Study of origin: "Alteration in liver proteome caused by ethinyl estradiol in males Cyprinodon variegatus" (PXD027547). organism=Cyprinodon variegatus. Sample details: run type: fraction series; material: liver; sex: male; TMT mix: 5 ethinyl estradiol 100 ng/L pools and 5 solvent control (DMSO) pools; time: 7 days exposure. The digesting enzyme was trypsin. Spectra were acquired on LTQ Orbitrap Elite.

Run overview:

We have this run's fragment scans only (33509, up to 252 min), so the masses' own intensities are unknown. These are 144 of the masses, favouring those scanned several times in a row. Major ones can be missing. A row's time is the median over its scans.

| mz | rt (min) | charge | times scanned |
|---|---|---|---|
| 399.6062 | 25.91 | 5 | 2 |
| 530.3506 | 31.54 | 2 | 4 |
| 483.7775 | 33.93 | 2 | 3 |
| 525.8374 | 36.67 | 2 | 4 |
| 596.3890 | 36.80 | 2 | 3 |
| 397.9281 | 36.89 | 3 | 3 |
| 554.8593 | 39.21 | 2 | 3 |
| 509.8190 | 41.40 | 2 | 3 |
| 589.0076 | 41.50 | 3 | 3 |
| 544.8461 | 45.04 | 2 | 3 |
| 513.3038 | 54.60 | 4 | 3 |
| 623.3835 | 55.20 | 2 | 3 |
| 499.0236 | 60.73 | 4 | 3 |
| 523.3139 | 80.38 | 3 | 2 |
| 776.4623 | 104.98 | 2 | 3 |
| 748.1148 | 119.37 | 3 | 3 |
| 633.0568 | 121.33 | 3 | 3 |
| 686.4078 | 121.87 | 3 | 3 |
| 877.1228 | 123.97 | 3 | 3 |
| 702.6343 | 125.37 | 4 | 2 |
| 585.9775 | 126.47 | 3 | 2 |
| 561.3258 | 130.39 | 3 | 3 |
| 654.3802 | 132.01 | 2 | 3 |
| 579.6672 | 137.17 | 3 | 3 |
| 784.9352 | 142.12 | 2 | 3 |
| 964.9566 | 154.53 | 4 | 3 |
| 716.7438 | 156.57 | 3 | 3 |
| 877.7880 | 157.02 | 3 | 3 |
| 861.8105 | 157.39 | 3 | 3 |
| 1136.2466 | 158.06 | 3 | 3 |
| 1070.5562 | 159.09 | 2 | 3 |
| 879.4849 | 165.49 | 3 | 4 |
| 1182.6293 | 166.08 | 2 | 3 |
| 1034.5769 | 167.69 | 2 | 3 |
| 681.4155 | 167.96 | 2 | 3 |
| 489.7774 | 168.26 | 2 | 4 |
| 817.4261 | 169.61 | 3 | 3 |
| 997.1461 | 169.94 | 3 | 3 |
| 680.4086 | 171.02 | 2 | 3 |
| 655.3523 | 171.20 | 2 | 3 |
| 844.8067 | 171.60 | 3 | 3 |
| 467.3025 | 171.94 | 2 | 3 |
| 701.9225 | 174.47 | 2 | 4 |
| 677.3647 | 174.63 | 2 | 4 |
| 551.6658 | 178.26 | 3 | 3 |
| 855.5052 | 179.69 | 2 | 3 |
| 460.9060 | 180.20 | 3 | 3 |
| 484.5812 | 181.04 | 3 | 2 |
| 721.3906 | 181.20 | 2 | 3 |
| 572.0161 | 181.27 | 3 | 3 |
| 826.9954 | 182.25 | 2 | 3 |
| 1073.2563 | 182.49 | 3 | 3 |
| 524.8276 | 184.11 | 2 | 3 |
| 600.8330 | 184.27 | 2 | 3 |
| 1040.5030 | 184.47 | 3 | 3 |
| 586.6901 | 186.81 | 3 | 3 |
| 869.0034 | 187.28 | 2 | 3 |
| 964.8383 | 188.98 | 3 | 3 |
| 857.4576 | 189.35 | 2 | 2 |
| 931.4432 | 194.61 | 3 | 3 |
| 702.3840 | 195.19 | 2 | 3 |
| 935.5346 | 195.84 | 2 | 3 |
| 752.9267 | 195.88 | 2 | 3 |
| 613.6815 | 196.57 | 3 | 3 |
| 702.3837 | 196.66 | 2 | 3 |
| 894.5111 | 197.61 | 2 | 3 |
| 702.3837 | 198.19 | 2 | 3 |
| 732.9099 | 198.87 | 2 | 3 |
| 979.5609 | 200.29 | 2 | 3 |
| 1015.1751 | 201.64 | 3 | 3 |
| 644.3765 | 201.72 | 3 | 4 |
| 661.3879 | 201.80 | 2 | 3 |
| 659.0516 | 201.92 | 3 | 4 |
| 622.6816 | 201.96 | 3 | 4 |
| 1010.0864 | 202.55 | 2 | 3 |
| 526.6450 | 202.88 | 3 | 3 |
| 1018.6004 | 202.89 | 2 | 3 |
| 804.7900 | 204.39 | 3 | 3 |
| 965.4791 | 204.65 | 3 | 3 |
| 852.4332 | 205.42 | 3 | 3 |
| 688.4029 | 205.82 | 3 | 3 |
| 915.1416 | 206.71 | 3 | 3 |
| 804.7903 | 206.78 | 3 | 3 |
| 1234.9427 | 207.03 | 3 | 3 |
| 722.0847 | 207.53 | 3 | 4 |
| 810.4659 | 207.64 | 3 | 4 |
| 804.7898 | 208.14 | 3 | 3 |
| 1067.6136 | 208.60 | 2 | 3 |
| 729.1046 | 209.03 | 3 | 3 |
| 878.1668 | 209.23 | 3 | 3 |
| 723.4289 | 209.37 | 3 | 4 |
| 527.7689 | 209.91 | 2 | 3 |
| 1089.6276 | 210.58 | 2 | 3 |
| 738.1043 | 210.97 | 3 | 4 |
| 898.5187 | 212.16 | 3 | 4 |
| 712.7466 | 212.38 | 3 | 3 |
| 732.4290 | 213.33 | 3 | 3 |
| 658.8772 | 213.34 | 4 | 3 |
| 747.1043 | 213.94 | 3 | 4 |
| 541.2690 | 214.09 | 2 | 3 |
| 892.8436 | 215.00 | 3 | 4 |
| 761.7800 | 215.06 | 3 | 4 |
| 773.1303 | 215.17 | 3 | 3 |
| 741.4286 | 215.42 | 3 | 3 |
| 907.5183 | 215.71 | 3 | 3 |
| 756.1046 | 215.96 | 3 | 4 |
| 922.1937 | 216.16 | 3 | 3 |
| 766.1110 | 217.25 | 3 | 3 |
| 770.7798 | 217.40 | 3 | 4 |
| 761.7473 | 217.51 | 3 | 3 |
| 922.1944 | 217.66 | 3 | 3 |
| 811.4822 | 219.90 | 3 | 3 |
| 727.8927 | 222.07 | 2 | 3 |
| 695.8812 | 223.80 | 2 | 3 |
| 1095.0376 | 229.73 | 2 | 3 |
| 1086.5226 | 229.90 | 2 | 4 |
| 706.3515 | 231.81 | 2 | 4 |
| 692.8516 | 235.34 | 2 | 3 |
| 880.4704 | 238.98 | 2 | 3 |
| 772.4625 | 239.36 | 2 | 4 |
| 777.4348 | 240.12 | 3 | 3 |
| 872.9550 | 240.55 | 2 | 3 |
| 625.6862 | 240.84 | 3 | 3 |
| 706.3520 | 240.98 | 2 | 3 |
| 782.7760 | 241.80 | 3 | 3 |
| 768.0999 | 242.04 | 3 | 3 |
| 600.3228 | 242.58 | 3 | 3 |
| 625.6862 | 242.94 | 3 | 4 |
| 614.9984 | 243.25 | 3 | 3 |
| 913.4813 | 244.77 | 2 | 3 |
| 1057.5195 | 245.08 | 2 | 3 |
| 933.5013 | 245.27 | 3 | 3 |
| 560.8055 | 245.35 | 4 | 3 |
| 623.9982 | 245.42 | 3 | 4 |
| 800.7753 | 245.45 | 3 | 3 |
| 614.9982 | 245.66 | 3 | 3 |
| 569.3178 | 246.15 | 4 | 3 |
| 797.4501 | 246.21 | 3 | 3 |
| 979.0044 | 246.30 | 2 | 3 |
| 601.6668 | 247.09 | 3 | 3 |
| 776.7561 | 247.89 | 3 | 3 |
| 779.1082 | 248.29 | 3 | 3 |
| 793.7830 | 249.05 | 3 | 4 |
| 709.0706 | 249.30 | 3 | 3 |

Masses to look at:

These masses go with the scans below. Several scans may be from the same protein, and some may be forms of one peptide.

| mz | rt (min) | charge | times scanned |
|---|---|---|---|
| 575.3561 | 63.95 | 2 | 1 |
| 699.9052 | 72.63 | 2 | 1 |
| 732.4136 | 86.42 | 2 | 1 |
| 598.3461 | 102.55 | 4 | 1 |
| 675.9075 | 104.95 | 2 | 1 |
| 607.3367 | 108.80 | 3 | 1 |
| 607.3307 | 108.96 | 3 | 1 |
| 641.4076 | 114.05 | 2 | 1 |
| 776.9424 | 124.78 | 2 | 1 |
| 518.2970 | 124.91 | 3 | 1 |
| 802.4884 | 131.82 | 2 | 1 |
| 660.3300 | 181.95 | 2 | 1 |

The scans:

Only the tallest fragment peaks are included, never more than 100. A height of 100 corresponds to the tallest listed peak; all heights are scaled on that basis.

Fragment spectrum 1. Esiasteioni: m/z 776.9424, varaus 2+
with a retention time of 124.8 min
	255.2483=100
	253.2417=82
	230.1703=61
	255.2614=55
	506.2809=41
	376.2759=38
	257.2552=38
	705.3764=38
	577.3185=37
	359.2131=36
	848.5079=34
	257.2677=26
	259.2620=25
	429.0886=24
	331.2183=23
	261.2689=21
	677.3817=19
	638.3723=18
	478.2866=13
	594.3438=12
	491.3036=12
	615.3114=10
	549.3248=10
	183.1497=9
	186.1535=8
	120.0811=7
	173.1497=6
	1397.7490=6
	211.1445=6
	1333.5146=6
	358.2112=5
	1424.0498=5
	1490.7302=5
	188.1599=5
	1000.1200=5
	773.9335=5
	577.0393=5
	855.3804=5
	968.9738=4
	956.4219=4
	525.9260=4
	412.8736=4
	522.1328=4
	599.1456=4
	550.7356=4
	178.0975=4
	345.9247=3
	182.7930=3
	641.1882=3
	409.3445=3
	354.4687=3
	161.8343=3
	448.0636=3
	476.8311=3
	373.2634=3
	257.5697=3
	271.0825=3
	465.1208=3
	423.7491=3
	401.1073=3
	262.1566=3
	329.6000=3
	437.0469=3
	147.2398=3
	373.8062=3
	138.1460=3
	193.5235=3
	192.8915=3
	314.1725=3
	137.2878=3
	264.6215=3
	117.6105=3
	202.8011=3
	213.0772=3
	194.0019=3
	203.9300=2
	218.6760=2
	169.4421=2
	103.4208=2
Fragment annotation:
376.2759	y1 +K[+229.1629]
491.3036	y2 +D
638.3723	y3 +F
848.5079	y5 +PI
359.2131	b1 +[+229.1629]-E
506.2809	b2 +F
577.3185	b3 +A
705.3764	b4 +Q
331.2183	a1
478.2866	a2
549.3248	a3
677.3817	a4
358.2112	internal PIF
120.0811	F immonium
230.1703	cleaved tag
ID: [+229.1629]-EFAQPIFDK[+229.1629]
Match probability: 99%

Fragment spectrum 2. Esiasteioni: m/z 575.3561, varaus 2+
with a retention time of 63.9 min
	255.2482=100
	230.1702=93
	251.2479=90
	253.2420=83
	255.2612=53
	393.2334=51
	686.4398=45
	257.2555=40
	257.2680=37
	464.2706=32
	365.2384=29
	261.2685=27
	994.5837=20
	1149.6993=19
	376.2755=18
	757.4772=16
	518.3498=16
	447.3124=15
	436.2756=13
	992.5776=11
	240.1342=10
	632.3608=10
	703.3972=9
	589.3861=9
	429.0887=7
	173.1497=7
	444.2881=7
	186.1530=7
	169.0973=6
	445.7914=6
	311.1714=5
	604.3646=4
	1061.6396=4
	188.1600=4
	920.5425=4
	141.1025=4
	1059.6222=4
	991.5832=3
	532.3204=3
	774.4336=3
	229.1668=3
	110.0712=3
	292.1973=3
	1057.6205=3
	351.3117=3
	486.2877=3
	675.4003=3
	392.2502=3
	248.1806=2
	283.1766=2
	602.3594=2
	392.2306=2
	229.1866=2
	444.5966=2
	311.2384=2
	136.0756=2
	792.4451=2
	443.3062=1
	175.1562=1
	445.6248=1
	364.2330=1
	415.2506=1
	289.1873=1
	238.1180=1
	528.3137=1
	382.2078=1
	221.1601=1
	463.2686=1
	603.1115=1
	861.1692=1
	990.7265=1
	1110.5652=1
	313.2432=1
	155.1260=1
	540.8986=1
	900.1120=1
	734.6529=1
Fragment annotation:
376.2755	y1 +K[+229.1629]
447.3124	y2 +A
518.3498	y3 +A
589.3861	y4 +A
686.4398	y5 +P
757.4772	y6 +A
393.2334	b1 +[+229.1629]-Y
464.2706	b2 +A
632.3608	b4 +PA
703.3972	b5 +A
774.4336	b6 +A
365.2384	a1
436.2756	a2
604.3646	a4
675.4003	a5
1149.6993	prec
240.1342	internal APA
311.1714	internal APAA
136.0756	Y immonium
230.1702	cleaved tag
ID: [+229.1629]-YAPAAAK[+229.1629]
Match probability: 99%

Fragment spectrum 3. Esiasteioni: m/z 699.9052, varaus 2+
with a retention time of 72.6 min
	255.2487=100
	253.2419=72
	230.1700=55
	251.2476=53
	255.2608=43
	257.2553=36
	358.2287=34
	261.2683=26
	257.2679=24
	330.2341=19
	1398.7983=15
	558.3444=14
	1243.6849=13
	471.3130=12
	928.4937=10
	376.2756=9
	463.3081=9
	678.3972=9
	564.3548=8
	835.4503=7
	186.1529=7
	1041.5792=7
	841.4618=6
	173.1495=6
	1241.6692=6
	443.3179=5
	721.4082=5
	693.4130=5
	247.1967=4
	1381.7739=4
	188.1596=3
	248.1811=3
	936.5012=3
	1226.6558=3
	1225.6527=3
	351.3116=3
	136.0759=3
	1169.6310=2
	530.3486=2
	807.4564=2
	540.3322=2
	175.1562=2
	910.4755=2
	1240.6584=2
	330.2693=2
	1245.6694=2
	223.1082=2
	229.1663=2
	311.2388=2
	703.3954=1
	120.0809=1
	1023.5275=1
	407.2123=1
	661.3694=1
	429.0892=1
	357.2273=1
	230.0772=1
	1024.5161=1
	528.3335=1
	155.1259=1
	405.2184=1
Fragment annotation:
376.2756	y1 +K[+229.1629]
463.3081	y2 +S
564.3548	y3 +T
678.3972	y4 +N
841.4618	y5 +Y
928.4937	y6 +S
1041.5792	y7 +L
358.2287	b1 +[+229.1629]-Q
471.3130	b2 +L
558.3444	b3 +S
721.4082	b4 +Y
835.4503	b5 +N
936.5012	b6 +T
1023.5275	b7 +S
661.3694	y4-NH3
910.4755	y6-H2O
540.3322	b3-H2O
703.3954	b4-H2O
330.2341	a1
443.3179	a2
530.3486	a3
693.4130	a4
807.4564	a5
1398.7983	prec
136.0759	Y immonium
230.1700	cleaved tag
ID: [+229.1629]-QLSYNTSK[+229.1629]
Match probability: 99%

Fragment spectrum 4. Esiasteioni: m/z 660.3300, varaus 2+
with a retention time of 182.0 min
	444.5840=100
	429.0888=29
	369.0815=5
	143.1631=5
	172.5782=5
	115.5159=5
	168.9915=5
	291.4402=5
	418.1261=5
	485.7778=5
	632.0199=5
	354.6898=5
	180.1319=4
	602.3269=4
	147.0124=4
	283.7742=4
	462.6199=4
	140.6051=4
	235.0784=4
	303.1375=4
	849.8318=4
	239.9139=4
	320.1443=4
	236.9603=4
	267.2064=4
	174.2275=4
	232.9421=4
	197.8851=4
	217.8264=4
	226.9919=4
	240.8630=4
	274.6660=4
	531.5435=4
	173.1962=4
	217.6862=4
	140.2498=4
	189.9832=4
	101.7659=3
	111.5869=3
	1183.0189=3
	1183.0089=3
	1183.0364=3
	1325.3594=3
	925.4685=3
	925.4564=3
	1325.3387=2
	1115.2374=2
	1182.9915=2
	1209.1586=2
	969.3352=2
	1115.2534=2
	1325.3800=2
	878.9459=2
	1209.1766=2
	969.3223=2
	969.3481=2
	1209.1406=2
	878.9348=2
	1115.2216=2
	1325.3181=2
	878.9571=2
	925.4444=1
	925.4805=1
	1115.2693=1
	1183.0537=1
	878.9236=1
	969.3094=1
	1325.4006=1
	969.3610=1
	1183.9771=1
Fragment annotation: none made
ID: not identified

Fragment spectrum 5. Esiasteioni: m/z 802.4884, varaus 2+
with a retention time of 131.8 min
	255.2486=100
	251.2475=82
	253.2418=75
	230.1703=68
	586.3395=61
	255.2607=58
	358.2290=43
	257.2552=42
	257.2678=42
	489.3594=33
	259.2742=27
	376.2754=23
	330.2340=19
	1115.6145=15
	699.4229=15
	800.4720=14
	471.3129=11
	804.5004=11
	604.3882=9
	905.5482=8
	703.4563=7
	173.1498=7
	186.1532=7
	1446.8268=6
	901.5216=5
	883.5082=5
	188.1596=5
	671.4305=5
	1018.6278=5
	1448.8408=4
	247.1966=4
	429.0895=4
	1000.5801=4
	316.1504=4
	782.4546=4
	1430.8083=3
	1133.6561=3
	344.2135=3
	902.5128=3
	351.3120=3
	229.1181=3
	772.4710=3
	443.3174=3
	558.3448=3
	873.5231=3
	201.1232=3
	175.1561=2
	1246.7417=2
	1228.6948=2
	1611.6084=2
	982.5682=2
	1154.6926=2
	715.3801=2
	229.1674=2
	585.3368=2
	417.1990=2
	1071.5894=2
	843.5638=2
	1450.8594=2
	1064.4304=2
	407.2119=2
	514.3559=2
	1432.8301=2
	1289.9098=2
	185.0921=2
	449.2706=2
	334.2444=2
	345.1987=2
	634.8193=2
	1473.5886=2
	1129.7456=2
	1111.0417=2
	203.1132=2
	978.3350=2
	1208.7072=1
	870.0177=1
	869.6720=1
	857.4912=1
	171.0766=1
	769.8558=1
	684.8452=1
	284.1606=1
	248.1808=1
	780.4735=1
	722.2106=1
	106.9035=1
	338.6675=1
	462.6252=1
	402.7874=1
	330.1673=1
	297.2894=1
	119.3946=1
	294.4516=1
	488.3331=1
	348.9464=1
Fragment annotation:
376.2754	y1 +K[+229.1629]
489.3594	y2 +L
604.3882	y3 +D
703.4563	y4 +V
804.5004	y5 +T
905.5482	y6 +T
1018.6278	y7 +L
1133.6561	y8 +D
1246.7417	y9 +L
358.2290	b1 +[+229.1629]-Q
471.3129	b2 +L
586.3395	b3 +D
699.4229	b4 +L
800.4720	b5 +T
901.5216	b6 +T
1000.5801	b7 +V
1115.6145	b8 +D
1228.6948	b9 +L
782.4546	b5-H2O
883.5082	b6-H2O
982.5682	b7-H2O
330.2340	a1
443.3174	a2
558.3448	a3
671.4305	a4
772.4710	a5
873.5231	a6
316.1504	internal TVD
330.1673	internal DLT
417.1990	internal TTVD
230.1703	cleaved tag
ID: [+229.1629]-QLDLTTVDLK[+229.1629]
Match probability: 99%

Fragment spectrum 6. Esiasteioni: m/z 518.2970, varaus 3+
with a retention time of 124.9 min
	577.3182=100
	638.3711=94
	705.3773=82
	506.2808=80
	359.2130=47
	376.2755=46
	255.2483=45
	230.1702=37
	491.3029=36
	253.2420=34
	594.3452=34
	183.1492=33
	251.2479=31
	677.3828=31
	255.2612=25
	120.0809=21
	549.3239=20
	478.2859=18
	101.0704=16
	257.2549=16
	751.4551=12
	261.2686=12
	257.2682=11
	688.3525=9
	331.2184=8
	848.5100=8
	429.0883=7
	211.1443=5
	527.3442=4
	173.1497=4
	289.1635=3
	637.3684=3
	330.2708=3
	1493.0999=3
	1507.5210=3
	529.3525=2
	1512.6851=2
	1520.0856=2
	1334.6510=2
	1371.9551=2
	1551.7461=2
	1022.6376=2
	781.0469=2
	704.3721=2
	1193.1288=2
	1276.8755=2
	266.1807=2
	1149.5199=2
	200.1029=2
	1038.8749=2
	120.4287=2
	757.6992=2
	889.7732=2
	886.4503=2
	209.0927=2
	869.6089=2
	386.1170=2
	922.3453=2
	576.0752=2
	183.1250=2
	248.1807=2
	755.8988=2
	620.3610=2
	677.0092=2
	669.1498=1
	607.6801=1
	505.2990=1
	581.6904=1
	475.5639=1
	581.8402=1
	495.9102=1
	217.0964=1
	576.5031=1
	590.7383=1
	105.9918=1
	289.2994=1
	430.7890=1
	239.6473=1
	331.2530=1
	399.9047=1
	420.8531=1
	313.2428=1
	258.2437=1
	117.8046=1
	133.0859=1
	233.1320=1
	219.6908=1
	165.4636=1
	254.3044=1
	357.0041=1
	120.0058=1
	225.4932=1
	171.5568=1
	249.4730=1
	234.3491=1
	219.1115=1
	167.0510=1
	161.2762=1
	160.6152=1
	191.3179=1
Same neutral mass as scan 1, at another charge and at about the same time. The peaks in common include scan 1's b1, b2, b3, b4, y1, y2, y3 and y5.
Fragment annotation:
376.2755	y1 +K[+229.1629]
491.3029	y2 +D
638.3711	y3 +F
751.4551	y4 +I
848.5100	y5 +P
359.2130	b1 +[+229.1629]-E
506.2808	b2 +F
577.3182	b3 +A
705.3773	b4 +Q
620.3610	y3-H2O
688.3525	b4-NH3
331.2184	a1
478.2859	a2
549.3239	a3
677.3828	a4
183.1492	internal PI-CO
200.1029	internal AQ
211.1443	internal PI
219.1115	internal FA
101.0704	Q immonium
120.0809	F immonium
230.1702	cleaved tag
ID: [+229.1629]-EFAQPIFDK[+229.1629]
Match probability: 99%

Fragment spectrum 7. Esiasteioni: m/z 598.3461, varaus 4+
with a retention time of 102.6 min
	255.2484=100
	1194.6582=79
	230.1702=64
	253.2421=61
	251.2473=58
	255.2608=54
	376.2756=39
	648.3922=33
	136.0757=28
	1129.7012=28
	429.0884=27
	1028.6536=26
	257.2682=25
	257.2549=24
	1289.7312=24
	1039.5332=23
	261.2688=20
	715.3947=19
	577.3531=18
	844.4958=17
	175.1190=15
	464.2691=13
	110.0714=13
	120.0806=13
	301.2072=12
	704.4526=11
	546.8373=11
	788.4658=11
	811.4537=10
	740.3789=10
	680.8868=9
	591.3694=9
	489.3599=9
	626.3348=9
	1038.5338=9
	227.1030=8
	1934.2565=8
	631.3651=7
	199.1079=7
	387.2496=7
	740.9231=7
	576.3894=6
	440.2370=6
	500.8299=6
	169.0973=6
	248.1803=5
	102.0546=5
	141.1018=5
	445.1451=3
Fragment annotation:
376.2756	y1 +K[+229.1629]
489.3599	y2 +L
844.4958	y5 +PEE
301.2072	b1 +[+229.1629]-A
387.2496	b3^2 +K[+229.1629]D
1028.6536	b6 +IAA
1129.7012	b7 +T
1289.7312	b8 +C[+57.0215]
680.8868	b9^2 +A
715.3947	b10-H2O^2
102.0546	E immonium
230.1702	cleaved tag
ID: [+229.1629]-AK[+229.1629]DIAATC[+57.0215]ASVPEELK[+229.1629]
Match probability: 99%

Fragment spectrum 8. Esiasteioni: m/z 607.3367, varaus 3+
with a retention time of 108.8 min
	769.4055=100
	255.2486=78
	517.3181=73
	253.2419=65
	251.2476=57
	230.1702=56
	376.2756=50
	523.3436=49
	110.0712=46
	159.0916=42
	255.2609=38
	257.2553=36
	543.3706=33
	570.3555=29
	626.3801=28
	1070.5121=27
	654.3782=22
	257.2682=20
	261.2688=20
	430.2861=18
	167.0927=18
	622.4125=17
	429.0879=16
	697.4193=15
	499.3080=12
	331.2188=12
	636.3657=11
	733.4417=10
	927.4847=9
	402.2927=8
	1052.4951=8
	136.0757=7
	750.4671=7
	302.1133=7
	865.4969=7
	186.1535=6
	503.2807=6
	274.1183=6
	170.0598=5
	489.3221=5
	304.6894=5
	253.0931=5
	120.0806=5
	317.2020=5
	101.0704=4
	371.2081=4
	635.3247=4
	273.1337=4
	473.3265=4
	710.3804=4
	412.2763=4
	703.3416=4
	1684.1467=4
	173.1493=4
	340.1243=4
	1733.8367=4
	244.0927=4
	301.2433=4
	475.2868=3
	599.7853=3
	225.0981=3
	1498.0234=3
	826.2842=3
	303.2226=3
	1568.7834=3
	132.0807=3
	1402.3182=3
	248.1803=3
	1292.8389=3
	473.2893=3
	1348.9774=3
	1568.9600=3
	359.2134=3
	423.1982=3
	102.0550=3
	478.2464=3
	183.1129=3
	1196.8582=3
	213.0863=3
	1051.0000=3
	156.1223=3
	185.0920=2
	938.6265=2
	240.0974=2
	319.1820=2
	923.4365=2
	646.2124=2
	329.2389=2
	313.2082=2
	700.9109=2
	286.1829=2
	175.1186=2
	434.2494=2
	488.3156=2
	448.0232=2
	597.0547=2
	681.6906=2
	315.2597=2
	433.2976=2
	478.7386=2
Fragment annotation:
376.2756	y1 +K[+229.1629]
523.3436	y2 +F
622.4125	y3 +V
750.4671	y4 +Q
865.4969	y5 +D
331.2188	b1 +[+229.1629]-T
430.2861	b2 +V
517.3181	b3 +S
654.3782	b4 +H
769.4055	b5 +D
478.2464	b6^2 +W
1070.5121	b7 +D
599.7853	b8^2 +Q
733.4417	y4-NH3
412.2763	b2-H2O
499.3080	b3-H2O
636.3657	b4-H2O
1052.4951	b7-H2O
303.2226	a1
402.2927	a2
489.3221	a3
626.3801	a4
225.0981	internal SH
244.0927	internal DQ
253.0931	internal HD
274.1183	internal DW-CO
302.1133	internal DW
340.1243	internal SHD
101.0704	Q immonium
110.0712	H immonium
120.0806	F immonium
159.0916	W immonium
230.1702	cleaved tag
ID: [+229.1629]-TVSHDWDQVFK[+229.1629]
Match probability: 90%

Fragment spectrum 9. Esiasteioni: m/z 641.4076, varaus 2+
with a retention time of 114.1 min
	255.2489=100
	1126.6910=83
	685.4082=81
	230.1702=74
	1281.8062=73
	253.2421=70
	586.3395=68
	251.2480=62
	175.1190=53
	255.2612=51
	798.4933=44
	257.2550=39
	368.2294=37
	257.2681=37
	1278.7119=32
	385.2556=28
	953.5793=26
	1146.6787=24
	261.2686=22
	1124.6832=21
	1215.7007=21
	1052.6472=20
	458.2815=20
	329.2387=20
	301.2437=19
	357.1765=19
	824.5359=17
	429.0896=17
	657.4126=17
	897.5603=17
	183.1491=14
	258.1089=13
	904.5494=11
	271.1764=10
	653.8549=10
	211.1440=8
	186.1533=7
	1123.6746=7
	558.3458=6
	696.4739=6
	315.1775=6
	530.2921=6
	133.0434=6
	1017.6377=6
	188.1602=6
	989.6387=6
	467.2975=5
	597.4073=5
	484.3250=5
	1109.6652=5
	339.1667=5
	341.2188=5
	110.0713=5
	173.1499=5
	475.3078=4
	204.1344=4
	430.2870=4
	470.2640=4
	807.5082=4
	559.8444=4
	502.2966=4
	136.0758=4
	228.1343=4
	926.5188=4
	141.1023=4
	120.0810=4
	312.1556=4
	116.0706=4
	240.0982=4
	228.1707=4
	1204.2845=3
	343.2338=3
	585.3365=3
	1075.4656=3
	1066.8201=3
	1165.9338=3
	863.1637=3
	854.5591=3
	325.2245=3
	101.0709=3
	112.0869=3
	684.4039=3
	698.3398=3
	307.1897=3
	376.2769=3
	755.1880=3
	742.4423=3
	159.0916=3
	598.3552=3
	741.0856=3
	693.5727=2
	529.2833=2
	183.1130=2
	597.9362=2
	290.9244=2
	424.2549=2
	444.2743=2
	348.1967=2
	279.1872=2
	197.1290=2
Fragment annotation:
175.1190	y1 +R
385.2556	y3 +PL
484.3250	y4 +V
597.4073	y5 +I
696.4739	y6 +V
824.5359	y7 +Q
953.5793	y8 +E
329.2387	b1 +[+229.1629]-V
458.2815	b2 +E
586.3395	b3 +Q
685.4082	b4 +V
798.4933	b5 +I
897.5603	b6 +V
271.1764	y2-NH3
368.2294	y3-NH3
467.2975	y4-NH3
807.5082	y7-NH3
301.2437	a1
430.2870	a2
558.3458	a3
657.4126	a4
1281.8062	prec
339.1667	internal EQV-H2O
341.2188	internal QVI
357.1765	internal EQV
470.2640	internal EQVI
101.0709	Q immonium
112.0869	R-NH3 immonium
230.1702	cleaved tag
ID: [+229.1629]-VEQVIVPLR
Match probability: 99%

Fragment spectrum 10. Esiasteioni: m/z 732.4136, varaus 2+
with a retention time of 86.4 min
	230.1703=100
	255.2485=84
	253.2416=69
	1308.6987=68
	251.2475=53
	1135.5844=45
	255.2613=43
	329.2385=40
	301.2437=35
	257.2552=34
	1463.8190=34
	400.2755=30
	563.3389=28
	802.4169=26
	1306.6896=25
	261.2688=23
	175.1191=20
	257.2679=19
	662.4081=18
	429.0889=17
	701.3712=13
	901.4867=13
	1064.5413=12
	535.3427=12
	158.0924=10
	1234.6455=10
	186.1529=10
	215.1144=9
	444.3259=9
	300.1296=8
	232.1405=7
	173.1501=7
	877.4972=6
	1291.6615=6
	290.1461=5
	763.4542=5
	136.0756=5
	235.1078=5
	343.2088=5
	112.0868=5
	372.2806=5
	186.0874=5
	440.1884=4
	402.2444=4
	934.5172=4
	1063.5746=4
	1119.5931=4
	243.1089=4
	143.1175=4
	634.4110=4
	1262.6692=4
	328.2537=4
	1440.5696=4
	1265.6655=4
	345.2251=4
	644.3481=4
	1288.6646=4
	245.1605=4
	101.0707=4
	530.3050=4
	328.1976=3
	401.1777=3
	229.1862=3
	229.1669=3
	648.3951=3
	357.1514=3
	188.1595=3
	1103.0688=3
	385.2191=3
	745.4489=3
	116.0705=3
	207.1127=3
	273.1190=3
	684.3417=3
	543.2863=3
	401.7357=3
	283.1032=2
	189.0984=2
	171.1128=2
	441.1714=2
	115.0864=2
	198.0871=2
Fragment annotation:
175.1191	y1 +R
232.1405	y2 +G
345.2251	y3 +I
402.2444	y4 +G
530.3050	y5 +Q
644.3481	y7 +GG
701.3712	y8 +G
802.4169	y9 +T
901.4867	y10 +V
1064.5413	y11 +Y
1135.5844	y12 +A
329.2385	b1 +[+229.1629]-V
400.2755	b2 +A
563.3389	b3 +Y
662.4081	b4 +V
763.4542	b5 +T
877.4972	b7 +GG
934.5172	b8 +G
1119.5931	b10 +QG
158.0924	y1-NH3
215.1144	y2-NH3
328.1976	y3-NH3
385.2191	y4-NH3
684.3417	y8-NH3
745.4489	b5-H2O
301.2437	a1
372.2806	a2
535.3427	a3
634.4110	a4
1463.8190	prec
243.1089	internal GGQ
273.1190	internal TGGG
300.1296	internal GGGQ
101.0707	Q immonium
112.0868	R-NH3 immonium
136.0756	Y immonium
230.1703	cleaved tag
ID: [+229.1629]-VAYVTGGGQGIGR
Match probability: 99%

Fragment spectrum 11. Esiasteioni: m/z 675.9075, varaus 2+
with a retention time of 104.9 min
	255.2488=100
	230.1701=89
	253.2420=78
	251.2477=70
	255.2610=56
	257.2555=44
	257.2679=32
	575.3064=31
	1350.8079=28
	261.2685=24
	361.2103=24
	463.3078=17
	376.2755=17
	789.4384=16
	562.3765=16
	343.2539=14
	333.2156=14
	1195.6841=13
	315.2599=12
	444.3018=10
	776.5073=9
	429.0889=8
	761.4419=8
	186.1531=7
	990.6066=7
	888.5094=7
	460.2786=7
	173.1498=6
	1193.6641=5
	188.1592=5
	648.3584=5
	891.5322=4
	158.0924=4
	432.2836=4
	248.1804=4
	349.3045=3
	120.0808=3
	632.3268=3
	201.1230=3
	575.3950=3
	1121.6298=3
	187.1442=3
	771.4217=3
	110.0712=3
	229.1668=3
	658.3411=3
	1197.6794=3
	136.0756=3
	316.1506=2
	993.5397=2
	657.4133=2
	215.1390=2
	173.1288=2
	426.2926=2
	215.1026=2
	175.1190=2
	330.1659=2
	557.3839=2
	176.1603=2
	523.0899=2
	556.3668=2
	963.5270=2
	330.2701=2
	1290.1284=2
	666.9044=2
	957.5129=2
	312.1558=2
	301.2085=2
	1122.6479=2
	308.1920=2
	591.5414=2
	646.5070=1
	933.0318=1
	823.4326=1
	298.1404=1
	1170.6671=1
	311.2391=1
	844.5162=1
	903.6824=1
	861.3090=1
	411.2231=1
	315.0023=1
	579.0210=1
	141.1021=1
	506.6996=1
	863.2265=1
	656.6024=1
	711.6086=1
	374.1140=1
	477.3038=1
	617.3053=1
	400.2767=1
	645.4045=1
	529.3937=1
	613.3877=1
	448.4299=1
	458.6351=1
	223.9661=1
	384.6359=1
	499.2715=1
Fragment annotation:
376.2755	y1 +K[+229.1629]
463.3078	y2 +S
562.3765	y3 +V
776.5073	y5 +TI
891.5322	y6 +D
990.6066	y7 +V
361.2103	b1 +[+229.1629]-M
460.2786	b2 +V
575.3064	b3 +D
789.4384	b5 +TI
888.5094	b6 +V
658.3411	b4-H2O
771.4217	b5-H2O
333.2156	a1
432.2836	a2
761.4419	a5
666.9044	prec-H2O^2
1350.8079	prec
230.1701	cleaved tag
ID: [+229.1629]-MVDTIVSK[+229.1629]
Match probability: 99%

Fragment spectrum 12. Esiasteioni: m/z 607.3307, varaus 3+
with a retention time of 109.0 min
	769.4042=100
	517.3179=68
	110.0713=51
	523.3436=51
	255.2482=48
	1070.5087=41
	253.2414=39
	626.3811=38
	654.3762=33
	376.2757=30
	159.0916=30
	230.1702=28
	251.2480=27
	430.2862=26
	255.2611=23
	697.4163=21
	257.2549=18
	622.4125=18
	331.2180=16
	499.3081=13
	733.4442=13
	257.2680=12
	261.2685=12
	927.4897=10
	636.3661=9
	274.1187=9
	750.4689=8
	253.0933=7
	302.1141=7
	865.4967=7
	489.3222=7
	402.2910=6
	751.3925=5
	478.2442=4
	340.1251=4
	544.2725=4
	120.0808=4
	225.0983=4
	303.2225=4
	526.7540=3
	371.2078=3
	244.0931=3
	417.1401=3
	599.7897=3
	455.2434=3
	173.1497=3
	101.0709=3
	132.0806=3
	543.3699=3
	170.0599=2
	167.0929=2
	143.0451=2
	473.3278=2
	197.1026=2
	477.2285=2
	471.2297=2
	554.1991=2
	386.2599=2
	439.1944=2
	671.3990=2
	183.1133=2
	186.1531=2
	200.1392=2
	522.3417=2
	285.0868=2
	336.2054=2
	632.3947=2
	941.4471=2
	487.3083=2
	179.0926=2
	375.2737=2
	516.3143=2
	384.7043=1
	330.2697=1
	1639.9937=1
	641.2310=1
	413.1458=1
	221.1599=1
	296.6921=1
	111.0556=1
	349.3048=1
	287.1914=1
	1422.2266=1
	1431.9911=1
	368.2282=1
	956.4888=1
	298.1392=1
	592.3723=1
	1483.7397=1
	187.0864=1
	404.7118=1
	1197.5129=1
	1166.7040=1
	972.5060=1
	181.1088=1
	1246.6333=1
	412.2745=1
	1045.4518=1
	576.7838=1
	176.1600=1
The same precursor as scan 8 and at about the same time. The peaks in common include scan 8's b6^2, b7, b8^2, y1, y2, y3, y4 and y5.
Fragment annotation:
376.2757	y1 +K[+229.1629]
523.3436	y2 +F
622.4125	y3 +V
750.4689	y4 +Q
865.4967	y5 +D
331.2180	b1 +[+229.1629]-T
430.2862	b2 +V
517.3179	b3 +S
654.3762	b4 +H
769.4042	b5 +D
478.2442	b6^2 +W
1070.5087	b7 +D
599.7897	b8^2 +Q
733.4442	y4-NH3
412.2745	b2-H2O
499.3081	b3-H2O
636.3661	b4-H2O
751.3925	b5-H2O
526.7540	b7-H2O^2
303.2225	a1
402.2910	a2
489.3222	a3
626.3811	a4
197.1026	internal SH-CO
225.0983	internal SH
244.0931	internal DQ
253.0933	internal HD
274.1187	internal DW-CO
302.1141	internal DW
340.1251	internal SHD
417.1401	internal DWD
439.1944	internal VSHD
554.1991	internal HDWD
101.0709	Q immonium
110.0713	H immonium
120.0808	F immonium
159.0916	W immonium
230.1702	cleaved tag
ID: [+229.1629]-TVSHDWDQVFK[+229.1629]
Match probability: 99%

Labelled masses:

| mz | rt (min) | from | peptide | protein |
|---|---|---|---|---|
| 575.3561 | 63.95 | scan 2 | [+229.1629]-YAPAAAK[+229.1629] | Mesencephalic astrocyte-derived neurotrophic factor (A0A3Q2EF80) |
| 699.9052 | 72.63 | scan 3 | [+229.1629]-QLSYNTSK[+229.1629] | D-arabinitol 2-dehydrogenase [ribulose-forming] (A0A3Q2EF93) |
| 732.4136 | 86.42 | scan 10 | [+229.1629]-VAYVTGGGQGIGR | D-arabinitol 2-dehydrogenase [ribulose-forming] (A0A3Q2EF93) |
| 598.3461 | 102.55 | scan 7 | [+229.1629]-AK[+229.1629]DIAATC[+57.0215]ASVPEELK[+229.1629] | D-arabinitol 2-dehydrogenase [ribulose-forming] (A0A3Q2EF93) |
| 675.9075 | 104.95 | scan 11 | [+229.1629]-MVDTIVSK[+229.1629] | D-arabinitol 2-dehydrogenase [ribulose-forming] (A0A3Q2EF93) |
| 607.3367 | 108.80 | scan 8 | [+229.1629]-TVSHDWDQVFK[+229.1629] | D-arabinitol 2-dehydrogenase [ribulose-forming] (A0A3Q2EF93) |
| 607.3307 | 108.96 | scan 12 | [+229.1629]-TVSHDWDQVFK[+229.1629] | D-arabinitol 2-dehydrogenase [ribulose-forming] (A0A3Q2EF93) |
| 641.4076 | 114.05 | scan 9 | [+229.1629]-VEQVIVPLR | D-arabinitol 2-dehydrogenase [ribulose-forming] (A0A3Q2EF93) |
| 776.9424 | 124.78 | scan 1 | [+229.1629]-EFAQPIFDK[+229.1629] | D-arabinitol 2-dehydrogenase [ribulose-forming] (A0A3Q2EF93) |
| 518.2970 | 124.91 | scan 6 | [+229.1629]-EFAQPIFDK[+229.1629] | D-arabinitol 2-dehydrogenase [ribulose-forming] (A0A3Q2EF93) |
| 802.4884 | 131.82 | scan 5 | [+229.1629]-QLDLTTVDLK[+229.1629] | Mesencephalic astrocyte-derived neurotrophic factor (A0A3Q2EF80) |
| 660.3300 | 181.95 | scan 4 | unassigned | - |

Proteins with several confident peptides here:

- Scans 1, 3, 6, 7, 8, 9, 10, 11 and 12: 7 peptides of D-arabinitol 2-dehydrogenase [ribulose-forming] (A0A3Q2EF93). These scans cover residues 17-32, 67-77, 146-154, 250-258, 304-316, 369-376 and 450-457 of its 547 residues.
- Scans 2 and 5: 2 peptides of Mesencephalic astrocyte-derived neurotrophic factor (A0A3Q2EF80). These scans cover residues 120-129 and 167-173 of its 178 residues.